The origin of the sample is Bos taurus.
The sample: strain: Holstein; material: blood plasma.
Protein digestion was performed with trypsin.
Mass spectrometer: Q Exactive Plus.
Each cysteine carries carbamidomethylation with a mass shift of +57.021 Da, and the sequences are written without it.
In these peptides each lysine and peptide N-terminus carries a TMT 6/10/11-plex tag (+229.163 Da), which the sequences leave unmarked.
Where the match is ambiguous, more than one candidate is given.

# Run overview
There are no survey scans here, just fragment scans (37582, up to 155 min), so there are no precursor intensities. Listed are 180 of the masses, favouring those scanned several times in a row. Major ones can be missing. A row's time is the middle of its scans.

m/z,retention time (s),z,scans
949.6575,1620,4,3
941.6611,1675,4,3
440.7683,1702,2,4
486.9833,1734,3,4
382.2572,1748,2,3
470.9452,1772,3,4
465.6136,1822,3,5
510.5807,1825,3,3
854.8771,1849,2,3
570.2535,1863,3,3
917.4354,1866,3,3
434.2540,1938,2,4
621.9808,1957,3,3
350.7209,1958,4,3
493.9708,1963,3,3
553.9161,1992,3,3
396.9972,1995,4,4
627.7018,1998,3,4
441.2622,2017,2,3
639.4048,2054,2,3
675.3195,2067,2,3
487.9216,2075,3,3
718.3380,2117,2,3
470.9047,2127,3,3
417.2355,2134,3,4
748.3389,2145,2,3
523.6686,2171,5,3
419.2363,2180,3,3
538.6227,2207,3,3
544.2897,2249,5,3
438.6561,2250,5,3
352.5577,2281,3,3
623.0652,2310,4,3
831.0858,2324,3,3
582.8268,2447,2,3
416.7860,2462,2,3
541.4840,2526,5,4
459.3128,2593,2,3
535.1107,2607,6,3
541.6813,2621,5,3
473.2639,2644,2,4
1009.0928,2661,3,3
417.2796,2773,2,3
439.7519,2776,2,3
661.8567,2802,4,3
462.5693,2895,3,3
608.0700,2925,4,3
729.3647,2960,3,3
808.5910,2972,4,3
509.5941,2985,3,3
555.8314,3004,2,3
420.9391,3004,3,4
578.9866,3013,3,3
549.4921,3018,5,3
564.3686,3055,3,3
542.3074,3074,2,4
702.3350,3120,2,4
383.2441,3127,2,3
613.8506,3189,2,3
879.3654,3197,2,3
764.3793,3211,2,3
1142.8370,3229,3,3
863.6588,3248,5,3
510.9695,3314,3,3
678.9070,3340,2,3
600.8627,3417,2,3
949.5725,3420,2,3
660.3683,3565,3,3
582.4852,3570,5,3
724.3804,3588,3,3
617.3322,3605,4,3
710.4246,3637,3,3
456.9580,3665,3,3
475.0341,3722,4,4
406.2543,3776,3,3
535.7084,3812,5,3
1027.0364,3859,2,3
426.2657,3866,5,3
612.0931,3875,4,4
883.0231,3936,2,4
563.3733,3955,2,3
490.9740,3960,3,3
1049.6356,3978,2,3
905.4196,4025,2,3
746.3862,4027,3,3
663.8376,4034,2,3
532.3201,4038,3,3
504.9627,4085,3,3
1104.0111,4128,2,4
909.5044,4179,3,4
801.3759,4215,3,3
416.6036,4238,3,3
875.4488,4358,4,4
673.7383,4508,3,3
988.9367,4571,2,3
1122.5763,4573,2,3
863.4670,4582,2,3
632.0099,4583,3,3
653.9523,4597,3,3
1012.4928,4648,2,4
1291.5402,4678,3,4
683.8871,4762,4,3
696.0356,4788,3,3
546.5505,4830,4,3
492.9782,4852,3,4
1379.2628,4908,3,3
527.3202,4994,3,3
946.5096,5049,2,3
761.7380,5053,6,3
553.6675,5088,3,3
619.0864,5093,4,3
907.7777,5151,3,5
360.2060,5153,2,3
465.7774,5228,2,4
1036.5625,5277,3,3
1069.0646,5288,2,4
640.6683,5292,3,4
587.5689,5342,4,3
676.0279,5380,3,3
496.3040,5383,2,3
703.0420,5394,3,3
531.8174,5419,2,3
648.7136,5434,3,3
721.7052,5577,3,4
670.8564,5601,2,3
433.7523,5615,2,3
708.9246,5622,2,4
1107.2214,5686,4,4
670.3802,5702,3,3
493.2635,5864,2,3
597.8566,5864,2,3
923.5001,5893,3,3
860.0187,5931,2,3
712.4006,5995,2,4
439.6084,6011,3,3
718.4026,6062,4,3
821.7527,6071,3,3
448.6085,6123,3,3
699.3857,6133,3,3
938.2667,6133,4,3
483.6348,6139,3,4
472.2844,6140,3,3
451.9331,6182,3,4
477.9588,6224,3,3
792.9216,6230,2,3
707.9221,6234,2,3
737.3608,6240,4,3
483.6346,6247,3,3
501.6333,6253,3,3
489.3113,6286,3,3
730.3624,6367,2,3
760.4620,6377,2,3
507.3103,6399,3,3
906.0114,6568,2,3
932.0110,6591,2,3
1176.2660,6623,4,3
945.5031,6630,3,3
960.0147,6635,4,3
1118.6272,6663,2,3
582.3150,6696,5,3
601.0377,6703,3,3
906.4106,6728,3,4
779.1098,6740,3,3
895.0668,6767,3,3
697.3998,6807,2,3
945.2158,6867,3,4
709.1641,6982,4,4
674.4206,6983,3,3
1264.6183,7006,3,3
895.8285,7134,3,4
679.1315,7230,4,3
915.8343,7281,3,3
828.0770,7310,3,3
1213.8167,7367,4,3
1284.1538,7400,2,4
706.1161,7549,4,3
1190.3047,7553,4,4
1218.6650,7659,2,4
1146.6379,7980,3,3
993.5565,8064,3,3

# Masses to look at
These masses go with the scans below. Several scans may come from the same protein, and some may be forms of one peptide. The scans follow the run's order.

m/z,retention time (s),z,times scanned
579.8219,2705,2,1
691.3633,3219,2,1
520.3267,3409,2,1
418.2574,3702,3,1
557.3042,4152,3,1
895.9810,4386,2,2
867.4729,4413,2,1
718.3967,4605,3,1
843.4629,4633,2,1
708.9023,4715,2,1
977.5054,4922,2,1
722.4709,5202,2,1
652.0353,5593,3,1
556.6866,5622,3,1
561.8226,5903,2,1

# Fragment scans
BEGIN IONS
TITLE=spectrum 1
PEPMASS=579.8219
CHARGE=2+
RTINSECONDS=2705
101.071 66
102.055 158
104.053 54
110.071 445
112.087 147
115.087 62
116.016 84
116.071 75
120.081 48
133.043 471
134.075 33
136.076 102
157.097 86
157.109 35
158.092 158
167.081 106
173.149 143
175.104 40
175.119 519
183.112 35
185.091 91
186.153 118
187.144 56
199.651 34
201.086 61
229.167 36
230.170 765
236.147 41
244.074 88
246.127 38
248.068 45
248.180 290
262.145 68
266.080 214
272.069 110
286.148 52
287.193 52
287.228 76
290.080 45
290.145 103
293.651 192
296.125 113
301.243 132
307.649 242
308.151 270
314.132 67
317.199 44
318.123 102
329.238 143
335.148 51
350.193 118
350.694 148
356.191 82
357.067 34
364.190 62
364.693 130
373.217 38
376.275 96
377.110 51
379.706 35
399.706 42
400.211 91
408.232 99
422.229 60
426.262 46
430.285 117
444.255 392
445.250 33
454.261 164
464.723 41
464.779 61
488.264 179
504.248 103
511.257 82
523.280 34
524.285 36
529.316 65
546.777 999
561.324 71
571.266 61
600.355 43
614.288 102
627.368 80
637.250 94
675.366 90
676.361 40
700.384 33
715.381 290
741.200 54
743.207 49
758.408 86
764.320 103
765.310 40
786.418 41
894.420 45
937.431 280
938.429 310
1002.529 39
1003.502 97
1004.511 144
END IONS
Labelled peaks: 175.119: y1, 373.217: y3, 444.255: y4, 287.193: b1, 529.316: b3, 600.355: b4, 715.381: b5, 786.418: b6, 157.109: y1-H2O, 158.092: y1-NH3, 356.191: y3-NH3, 102.055: imm(E), 112.087: imm(R-NH3), 230.170: whole tag
Interpretation: GLEADAPTR (probable, 90%)

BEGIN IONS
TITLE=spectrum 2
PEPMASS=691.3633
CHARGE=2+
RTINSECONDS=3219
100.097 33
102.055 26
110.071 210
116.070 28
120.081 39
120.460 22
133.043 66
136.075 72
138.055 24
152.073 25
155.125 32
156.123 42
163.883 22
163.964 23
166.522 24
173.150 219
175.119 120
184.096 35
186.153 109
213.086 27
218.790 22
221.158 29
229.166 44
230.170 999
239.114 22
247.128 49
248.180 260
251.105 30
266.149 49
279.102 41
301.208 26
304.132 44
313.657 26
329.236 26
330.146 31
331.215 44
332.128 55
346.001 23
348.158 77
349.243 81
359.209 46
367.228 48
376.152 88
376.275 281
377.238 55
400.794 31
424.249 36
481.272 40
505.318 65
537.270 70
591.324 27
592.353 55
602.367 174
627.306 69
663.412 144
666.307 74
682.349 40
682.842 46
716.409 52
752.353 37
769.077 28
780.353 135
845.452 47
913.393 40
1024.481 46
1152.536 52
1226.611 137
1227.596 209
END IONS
Labelled peaks: 376.275: y1, 505.318: y2, 602.367: y3, 716.409: y4, 845.452: y5, 377.238: b1, 537.270: b2, 666.307: b3, 780.353: b4, 349.243: a1, 752.353: a4, 682.349: precursor-H2O^2+, 682.842: precursor-NH3^2+, 102.055: imm(E), 120.081: imm(F), 133.043: imm(C(cam)), 230.170: whole tag
Interpretation: FCENPEK (confident, 99%)

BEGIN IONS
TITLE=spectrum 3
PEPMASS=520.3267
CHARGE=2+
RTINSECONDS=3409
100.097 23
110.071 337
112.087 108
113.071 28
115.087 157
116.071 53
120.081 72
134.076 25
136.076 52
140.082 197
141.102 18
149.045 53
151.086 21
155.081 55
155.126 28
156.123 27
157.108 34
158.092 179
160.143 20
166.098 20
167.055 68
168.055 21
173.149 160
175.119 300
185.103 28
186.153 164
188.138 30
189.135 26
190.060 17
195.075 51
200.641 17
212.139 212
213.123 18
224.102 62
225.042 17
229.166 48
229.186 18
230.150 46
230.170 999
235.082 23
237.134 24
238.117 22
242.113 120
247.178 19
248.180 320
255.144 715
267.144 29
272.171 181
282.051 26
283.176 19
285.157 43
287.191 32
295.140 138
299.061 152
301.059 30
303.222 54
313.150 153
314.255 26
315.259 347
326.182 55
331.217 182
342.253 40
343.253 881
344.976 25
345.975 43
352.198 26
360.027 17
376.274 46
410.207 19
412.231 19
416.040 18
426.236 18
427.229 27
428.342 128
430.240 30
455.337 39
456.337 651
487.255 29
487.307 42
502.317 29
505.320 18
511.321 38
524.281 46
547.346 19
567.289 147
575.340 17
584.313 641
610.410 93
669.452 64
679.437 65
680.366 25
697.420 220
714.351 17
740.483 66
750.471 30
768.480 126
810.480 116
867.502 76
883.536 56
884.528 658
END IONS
Labelled peaks: 175.119: y1, 430.240: y4, 584.313: y6, 343.253: b1, 456.337: b2, 610.410: b4, 157.108: y1-H2O, 158.092: y1-NH3, 412.231: y4-H2O, 567.289: y6-NH3, 680.366: y7-NH3, 315.259: a1, 428.342: a2, 511.321: precursor-H2O^2+, 224.102: int(GPS-H2O), 242.113: int(GPS), 313.150: int(GPSA), 112.087: imm(R-NH3), 230.170: whole tag
Interpretation: IIPGPSAR (possible, 45%)

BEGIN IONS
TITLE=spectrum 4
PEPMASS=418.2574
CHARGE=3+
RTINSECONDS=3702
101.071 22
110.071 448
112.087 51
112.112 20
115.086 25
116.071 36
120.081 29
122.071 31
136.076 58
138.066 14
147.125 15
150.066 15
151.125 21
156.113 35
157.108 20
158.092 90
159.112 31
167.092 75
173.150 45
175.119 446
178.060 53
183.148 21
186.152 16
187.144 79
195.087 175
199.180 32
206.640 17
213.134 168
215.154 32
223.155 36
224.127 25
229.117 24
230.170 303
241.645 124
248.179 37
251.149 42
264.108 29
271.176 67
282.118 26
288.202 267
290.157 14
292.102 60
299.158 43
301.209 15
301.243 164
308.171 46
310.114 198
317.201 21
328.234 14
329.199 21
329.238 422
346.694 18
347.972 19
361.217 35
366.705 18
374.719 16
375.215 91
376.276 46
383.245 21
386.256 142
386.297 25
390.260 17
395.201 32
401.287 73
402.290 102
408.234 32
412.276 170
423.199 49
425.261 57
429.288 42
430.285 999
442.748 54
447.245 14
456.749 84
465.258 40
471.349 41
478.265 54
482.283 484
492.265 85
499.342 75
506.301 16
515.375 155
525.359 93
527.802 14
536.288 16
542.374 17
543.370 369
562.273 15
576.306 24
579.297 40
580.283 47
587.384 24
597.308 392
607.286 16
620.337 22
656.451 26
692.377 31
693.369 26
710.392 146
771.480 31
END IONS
Labelled peaks: 175.119: y1, 288.202: y2, 425.261: y3, 213.134: y3^2+, 482.283: y4, 241.645: y4^2+, 597.308: y5, 299.158: y5^2+, 710.392: y6, 329.238: b1, 430.285: b2, 543.370: b3, 656.451: b4, 771.480: b5, 157.108: y1-H2O, 158.092: y1-NH3, 271.176: y2-NH3, 408.234: y3-NH3, 465.258: y4-NH3, 579.297: y5-H2O, 580.283: y5-NH3, 692.377: y6-H2O, 693.369: y6-NH3, 346.694: y6-H2O^2+, 412.276: b2-H2O, 525.359: b3-H2O, 301.243: a1, 402.290: a2, 515.375: a3, 167.092: int(GH-CO), 195.087: int(GH), 223.155: int(HL-CO), 229.117: int(LD), 251.149: int(HL), 308.171: int(GHL), 310.114: int(DGH), 423.199: int(LDGH), 110.071: imm(H), 112.087: imm(R-NH3), 230.170: whole tag
Interpretation: VTILDGHLR (confident, 99%)

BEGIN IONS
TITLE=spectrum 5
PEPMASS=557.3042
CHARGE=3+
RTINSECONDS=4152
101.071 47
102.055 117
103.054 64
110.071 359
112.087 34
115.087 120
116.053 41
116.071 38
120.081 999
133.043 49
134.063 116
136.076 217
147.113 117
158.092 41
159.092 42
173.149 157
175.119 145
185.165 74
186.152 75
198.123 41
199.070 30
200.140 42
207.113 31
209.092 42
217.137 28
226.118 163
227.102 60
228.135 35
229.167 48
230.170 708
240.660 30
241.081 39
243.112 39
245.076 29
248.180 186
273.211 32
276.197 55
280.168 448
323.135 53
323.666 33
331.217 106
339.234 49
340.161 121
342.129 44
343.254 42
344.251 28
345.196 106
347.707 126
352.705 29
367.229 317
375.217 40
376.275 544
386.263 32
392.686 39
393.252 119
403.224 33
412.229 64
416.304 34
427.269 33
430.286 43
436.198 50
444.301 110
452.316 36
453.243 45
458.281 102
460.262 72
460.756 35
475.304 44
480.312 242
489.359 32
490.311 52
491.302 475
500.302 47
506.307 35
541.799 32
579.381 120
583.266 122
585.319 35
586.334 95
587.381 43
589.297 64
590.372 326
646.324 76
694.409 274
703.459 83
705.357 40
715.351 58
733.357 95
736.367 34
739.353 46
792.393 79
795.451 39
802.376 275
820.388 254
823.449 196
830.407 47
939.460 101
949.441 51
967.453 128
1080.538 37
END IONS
Labelled peaks: 376.275: y1, 491.302: y2, 590.372: y3, 703.459: y4, 331.217: b1, 460.262: b2, 589.297: b3, 646.324: b4, 733.357: b5, 820.388: b6, 967.453: b7, 1080.538: b8, 715.351: b5-H2O, 802.376: b6-H2O, 949.441: b7-H2O, 705.357: a5, 792.393: a6, 939.460: a7, 102.055: imm(E), 120.081: imm(F), 230.170: whole tag
Interpretation: TEEGSSFLVDK (confident, 99%)
Probably mixed in: DLQEDTGVFTCR (3+, m/z 557.27): 175.119: y1, 436.198: y3, 458.281: b2, 583.266: y4, 739.353: y6, 830.407: b5

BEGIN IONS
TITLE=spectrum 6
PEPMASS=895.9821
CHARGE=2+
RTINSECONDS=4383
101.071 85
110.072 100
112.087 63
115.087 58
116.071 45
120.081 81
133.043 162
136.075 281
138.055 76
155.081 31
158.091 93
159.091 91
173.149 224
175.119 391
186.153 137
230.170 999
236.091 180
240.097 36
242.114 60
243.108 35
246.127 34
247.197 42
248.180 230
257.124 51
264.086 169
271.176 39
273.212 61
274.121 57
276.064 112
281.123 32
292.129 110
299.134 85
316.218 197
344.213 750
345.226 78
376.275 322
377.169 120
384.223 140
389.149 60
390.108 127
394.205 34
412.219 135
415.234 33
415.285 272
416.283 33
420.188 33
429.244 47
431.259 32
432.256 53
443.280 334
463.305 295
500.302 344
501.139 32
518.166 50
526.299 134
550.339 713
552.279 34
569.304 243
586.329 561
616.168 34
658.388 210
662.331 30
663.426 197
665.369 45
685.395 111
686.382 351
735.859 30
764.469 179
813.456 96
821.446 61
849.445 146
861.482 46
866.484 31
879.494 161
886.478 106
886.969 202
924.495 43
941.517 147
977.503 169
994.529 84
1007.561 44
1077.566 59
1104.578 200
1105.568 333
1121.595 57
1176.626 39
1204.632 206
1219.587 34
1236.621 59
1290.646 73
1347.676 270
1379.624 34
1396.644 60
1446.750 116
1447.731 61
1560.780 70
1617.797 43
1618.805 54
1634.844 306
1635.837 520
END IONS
Labelled peaks: 175.119: y1, 345.226: y3, 432.256: y4, 586.329: y6, 685.395: y7, 813.456: y8, 941.517: y9, 1104.578: y10, 1290.646: y11, 158.091: y1-NH3, 271.176: y2-NH3, 415.234: y4-NH3, 569.304: y6-NH3, 924.495: y9-NH3, 886.969: precursor-H2O^2+, 101.071: imm(Q), 112.087: imm(R-NH3), 136.075: imm(Y), 159.091: imm(W), 230.170: whole tag
Interpretation: GVDWYQQVPGSGLR (probable, 90%)

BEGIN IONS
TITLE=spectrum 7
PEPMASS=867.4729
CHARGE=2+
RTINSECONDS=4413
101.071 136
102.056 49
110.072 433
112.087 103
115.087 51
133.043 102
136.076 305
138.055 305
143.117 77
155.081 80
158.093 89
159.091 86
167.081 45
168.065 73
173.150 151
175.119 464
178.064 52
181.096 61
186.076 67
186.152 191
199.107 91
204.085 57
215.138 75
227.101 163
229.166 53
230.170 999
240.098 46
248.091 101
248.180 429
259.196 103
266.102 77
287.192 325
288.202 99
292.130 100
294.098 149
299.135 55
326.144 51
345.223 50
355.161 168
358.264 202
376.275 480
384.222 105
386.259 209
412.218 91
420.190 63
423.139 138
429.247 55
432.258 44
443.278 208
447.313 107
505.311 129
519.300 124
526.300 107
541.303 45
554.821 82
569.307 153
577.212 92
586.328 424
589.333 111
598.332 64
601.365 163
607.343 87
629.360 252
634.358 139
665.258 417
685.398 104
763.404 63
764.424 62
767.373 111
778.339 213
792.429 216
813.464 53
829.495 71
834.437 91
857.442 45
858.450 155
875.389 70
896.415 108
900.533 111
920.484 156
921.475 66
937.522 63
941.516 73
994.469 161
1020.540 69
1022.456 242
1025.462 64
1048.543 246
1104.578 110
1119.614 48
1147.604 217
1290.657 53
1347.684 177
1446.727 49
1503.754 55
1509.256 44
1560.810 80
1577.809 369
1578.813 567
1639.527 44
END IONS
Compared with scan 6, this peptide measures about 57.02 Da lighter. Shared peaks include that scan's y3, y4, y6, y7, y8, y9, y10 and y11.
Labelled peaks: 175.119: y1, 288.202: y2, 345.223: y3, 432.258: y4, 586.328: y6, 685.398: y7, 813.464: y8, 941.516: y9, 1104.578: y10, 1290.657: y11, 921.475: b5, 1446.727: b11, 158.093: y1-NH3, 569.307: y6-NH3, 858.450: precursor-H2O^2+, 101.071: imm(Q), 112.087: imm(R-NH3), 136.076: imm(Y), 159.091: imm(W), 230.170: whole tag
Interpretation: VDWYQQVPGSGLR (probable, 90%)

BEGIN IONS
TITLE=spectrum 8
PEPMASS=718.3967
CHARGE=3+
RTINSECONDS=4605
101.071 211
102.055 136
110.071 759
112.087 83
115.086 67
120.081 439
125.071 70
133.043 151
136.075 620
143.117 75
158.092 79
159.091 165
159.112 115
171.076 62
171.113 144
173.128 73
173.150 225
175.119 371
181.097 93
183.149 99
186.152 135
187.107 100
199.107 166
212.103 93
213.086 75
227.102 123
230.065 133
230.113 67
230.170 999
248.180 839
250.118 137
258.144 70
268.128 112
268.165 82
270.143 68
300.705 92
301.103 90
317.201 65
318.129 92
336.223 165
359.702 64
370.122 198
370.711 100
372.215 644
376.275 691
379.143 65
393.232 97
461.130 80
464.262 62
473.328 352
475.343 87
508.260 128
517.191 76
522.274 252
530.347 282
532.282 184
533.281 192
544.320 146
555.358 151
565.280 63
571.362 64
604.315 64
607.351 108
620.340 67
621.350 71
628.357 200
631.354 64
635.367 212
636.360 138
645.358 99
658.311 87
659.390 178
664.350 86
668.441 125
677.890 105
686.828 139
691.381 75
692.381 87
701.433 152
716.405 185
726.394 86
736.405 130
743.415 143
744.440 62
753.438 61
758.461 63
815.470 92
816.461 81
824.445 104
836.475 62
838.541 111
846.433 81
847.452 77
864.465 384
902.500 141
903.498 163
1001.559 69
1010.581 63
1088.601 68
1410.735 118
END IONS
Labelled peaks: 175.119: y1, 555.358: y5, 668.441: y6, 838.541: y8, 1010.581: y10, 1410.735: y14, 743.415: b4, 372.215: b4^2+, 464.262: b6^2+, 658.311: b10^2+, 686.828: b11^2+, 158.092: y1-NH3, 726.394: b4-NH3, 102.055: imm(E), 112.087: imm(R-NH3), 230.170: whole tag
Interpretation: RLEDPSSEGDGILGPIIR (probable, 90%)

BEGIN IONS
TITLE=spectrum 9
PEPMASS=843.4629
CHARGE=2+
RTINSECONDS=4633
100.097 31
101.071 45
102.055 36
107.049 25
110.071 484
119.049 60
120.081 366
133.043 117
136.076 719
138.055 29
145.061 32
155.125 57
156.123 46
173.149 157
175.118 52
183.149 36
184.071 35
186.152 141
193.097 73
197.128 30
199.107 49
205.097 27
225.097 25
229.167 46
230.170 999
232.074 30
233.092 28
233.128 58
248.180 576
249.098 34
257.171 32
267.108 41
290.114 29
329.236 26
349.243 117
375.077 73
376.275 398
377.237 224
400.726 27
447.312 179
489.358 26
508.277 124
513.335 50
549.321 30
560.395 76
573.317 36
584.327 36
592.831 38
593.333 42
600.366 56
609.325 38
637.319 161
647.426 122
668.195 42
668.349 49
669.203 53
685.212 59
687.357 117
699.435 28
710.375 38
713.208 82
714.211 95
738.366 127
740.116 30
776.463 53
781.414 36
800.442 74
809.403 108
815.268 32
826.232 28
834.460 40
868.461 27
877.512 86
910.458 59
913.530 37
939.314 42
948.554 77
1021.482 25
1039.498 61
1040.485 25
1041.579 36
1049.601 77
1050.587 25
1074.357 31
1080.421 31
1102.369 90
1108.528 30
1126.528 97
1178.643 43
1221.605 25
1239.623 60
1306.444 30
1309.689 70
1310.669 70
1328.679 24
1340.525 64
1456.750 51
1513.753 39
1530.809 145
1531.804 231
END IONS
Labelled peaks: 376.275: y1, 447.312: y2, 560.395: y3, 647.426: y4, 776.463: y5, 877.512: y6, 948.554: y7, 1049.601: y8, 1178.643: y9, 1309.689: y10, 377.237: b1, 508.277: b2, 637.319: b3, 738.366: b4, 809.403: b5, 910.458: b6, 1039.498: b7, 1126.528: b8, 1021.482: b7-H2O, 1221.605: b9-H2O, 349.243: a1, 609.325: a3, 710.375: a4, 781.414: a5, 834.460: precursor-H2O^2+, 102.055: imm(E), 120.081: imm(F), 230.170: whole tag
Interpretation: FMETATESLAK (confident, 99%)

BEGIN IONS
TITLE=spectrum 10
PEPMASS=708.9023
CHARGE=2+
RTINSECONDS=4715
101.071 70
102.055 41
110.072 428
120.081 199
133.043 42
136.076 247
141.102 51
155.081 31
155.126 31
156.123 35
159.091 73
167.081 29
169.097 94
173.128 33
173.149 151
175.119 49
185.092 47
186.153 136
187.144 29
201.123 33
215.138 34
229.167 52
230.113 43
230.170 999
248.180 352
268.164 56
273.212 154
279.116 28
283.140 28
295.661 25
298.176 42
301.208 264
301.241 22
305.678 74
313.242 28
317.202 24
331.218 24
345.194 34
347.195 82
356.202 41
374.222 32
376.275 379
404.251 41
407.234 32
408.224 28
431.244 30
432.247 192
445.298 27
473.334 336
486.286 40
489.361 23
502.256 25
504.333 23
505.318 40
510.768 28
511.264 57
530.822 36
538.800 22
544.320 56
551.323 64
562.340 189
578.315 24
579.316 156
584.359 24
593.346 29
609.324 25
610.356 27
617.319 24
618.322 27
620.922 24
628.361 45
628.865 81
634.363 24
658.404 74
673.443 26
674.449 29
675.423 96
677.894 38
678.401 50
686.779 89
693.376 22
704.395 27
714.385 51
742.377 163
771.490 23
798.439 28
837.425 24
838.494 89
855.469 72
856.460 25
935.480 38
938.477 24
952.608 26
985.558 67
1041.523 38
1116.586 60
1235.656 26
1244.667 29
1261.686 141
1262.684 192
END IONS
Labelled peaks: 376.275: y1, 505.318: y2, 562.340: y3, 675.423: y4, 838.494: y5, 985.558: y6, 1116.586: y7, 301.208: b1, 432.247: b2, 579.316: b3, 742.377: b4, 855.469: b5, 1041.523: b7, 658.404: y4-NH3, 273.212: a1, 404.251: a2, 551.323: a3, 714.385: a4, 102.055: imm(E), 120.081: imm(F), 136.076: imm(Y), 230.170: whole tag
Interpretation: AMFYIGEK (confident, 99%)

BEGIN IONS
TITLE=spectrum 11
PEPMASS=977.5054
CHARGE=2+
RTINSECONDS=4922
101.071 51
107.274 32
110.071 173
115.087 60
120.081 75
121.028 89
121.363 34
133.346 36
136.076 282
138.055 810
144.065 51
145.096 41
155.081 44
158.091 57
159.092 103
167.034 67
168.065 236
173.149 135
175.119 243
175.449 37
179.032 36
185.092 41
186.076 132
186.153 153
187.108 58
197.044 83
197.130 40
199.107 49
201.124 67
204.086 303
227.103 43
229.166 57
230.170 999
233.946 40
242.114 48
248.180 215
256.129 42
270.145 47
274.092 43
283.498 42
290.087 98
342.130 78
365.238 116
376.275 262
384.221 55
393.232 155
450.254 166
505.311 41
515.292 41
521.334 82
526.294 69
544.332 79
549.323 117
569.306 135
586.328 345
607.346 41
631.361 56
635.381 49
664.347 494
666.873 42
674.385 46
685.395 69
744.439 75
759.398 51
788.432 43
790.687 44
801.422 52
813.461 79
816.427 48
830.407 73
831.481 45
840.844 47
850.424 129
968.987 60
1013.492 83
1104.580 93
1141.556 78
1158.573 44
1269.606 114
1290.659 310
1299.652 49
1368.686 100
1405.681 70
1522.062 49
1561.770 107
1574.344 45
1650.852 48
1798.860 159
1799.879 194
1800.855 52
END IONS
Against scan 6, the neutral mass is about 163.05 Da heavier. Recurring here: scan 6's y1, y6, y7, y8, y10 and y11.
Labelled peaks: 175.119: y1, 586.328: y6, 685.395: y7, 813.461: y8, 1104.580: y10, 1290.659: y11, 1405.681: y12, 1561.770: y14, 393.232: b1, 450.254: b2, 549.323: b3, 664.347: b4, 850.424: b5, 1013.492: b6, 1141.556: b7, 1269.606: b8, 1368.686: b9, 158.091: y1-NH3, 569.306: y6-NH3, 365.238: a1, 521.334: a3, 968.987: precursor-NH3^2+, 242.114: int(PGS), 101.071: imm(Q), 136.076: imm(Y), 159.092: imm(W), 230.170: whole tag
Interpretation: YGVDWYQQVPGSGLR (confident, 99%)

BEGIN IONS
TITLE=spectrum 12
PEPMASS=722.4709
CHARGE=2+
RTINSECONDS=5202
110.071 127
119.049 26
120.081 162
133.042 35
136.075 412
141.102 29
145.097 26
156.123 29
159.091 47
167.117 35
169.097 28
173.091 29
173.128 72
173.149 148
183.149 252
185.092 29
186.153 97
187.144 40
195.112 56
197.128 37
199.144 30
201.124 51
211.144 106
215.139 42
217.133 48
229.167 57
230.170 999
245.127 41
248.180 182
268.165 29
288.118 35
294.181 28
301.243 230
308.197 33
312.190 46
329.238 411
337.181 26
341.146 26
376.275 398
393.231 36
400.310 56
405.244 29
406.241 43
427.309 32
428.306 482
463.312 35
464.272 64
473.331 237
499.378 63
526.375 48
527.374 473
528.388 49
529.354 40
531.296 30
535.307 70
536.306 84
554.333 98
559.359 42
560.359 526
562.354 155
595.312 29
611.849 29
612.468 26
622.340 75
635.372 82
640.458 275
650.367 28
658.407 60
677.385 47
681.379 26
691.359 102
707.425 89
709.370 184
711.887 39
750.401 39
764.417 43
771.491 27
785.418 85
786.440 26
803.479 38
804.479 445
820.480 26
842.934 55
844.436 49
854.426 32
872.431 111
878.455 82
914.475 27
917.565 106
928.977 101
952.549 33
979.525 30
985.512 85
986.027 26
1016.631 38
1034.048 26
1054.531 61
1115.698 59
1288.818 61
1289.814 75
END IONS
Labelled peaks: 376.275: y1, 560.359: y3, 707.425: y4, 804.479: y5, 917.565: y6, 1016.631: y7, 1115.698: y8, 329.238: b1, 428.306: b2, 527.374: b3, 640.458: b4, 301.243: a1, 400.310: a2, 499.378: a3, 120.081: imm(F), 230.170: whole tag
Interpretation: VVVLPFPSK (confident, 99%)

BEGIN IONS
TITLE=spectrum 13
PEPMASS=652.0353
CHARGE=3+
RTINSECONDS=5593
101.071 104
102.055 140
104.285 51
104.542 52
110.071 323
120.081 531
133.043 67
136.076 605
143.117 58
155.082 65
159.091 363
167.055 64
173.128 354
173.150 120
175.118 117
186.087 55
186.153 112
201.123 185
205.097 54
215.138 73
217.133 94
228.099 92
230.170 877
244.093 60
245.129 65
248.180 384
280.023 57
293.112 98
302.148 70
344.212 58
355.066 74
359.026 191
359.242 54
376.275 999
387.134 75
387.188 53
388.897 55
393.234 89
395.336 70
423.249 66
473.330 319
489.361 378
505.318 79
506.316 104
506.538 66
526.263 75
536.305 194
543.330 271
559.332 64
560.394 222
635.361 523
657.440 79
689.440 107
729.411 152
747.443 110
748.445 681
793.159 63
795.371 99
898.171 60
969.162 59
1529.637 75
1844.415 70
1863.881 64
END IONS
Labelled peaks: 376.275: y1, 489.361: y2, 560.394: y3, 689.440: y4, 393.234: b1, 506.316: b2, 635.361: b3, 748.445: b4, 302.148: int(PFG), 102.055: imm(E), 120.081: imm(F), 136.076: imm(Y), 230.170: whole tag
Interpretation: YIELPFGSEEALK (confident, 99%)

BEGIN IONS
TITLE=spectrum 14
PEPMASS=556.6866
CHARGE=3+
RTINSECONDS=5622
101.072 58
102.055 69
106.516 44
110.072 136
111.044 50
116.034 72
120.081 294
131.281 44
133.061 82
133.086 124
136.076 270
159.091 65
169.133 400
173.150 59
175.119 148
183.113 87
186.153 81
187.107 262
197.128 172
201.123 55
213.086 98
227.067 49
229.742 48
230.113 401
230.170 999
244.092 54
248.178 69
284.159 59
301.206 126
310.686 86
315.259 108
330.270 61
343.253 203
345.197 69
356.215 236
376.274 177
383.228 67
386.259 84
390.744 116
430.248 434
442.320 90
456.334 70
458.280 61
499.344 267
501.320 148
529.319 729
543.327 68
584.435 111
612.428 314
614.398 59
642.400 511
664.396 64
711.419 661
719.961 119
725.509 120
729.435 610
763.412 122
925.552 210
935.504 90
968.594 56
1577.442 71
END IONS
Labelled peaks: 133.061: y1, 230.113: y2, 343.253: b1, 442.320: b2, 499.344: b3, 612.428: b4, 725.509: b5, 968.594: b7, 719.961: b9^2+, 116.034: y1-NH3, 213.086: y2-NH3, 315.259: a1, 584.435: a4, 101.072: imm(Q), 230.170: whole tag
Interpretation: IVGLIQDLKPN (confident, 99%)

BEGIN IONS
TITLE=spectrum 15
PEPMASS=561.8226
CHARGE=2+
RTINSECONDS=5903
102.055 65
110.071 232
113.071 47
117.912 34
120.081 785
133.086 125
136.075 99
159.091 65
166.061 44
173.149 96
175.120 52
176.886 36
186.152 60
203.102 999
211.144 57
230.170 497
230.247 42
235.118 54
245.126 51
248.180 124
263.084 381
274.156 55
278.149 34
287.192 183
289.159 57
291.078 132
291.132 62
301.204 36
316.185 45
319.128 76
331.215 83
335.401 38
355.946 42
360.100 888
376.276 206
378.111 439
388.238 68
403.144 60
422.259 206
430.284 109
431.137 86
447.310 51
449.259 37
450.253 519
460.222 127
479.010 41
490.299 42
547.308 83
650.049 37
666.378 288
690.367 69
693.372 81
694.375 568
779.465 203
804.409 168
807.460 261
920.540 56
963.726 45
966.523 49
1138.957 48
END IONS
Labelled peaks: 203.102: y2, 316.185: y3, 287.192: b1, 450.253: b2, 547.308: b3, 694.375: b4, 807.460: b5, 920.540: b6, 422.259: a2, 666.378: a4, 779.465: a5, 120.081: imm(F), 136.075: imm(Y), 230.170: whole tag
Interpretation: GYPFILPS (confident, 99%)

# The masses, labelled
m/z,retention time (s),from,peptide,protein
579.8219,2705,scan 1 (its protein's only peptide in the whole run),GLEADAPTR,SERPINA6 (rests on one peptide)
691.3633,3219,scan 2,FCENPEK,F5
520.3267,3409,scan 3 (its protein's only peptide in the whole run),IIPGPSAR (only a guess),"KIF16B, if the peptide is right (rests on one peptide)"
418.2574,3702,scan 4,VTILDGHLR,CGN1
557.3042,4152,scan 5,TEEGSSFLVDK,SERPINA7
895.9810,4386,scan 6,GVDWYQQVPGSGLR,Ig lamda chain variable region (A0A6B9SDW4)
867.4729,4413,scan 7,VDWYQQVPGSGLR,Ig lamda chain variable region (A0A6B9SDW4)
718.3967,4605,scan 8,RLEDPSSEGDGILGPIIR,F5
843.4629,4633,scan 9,FMETATESLAK,FETUB
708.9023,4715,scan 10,AMFYIGEK,SERPINA7
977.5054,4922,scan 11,YGVDWYQQVPGSGLR,Ig lamda chain variable region (A0A6B9SDW4)
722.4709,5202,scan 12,VVVLPFPSK,FETUB
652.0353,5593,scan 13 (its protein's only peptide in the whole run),YIELPFGSEEALK,CTSS (rests on one peptide)
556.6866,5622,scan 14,IVGLIQDLKPN,SERPINA7
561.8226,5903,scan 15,GYPFILPS,FETUB

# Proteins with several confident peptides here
- Scans 2 and 8: 2 peptides of Coagulation factor V (F5, Q28107). These scans cover residues 407-424 and 565-571 of its 2211 residues.
- Scans 5, 10 and 14: 3 peptides of Thyroxine-binding globulin (SERPINA7, Q9TT36). These scans cover residues 183-193, 217-227 and 351-358 of its 411 residues.
- Scans 6, 7 and 11: 3 peptides of Ig lamda chain variable region (A0A6B9SDW4). These scans cover residues 34-48 of its 113 residues.
- Scans 9, 12 and 15: 3 peptides of Fetuin-B (FETUB, Q58D62). These scans cover residues 168-178, 358-366 and 380-387 of its 387 residues.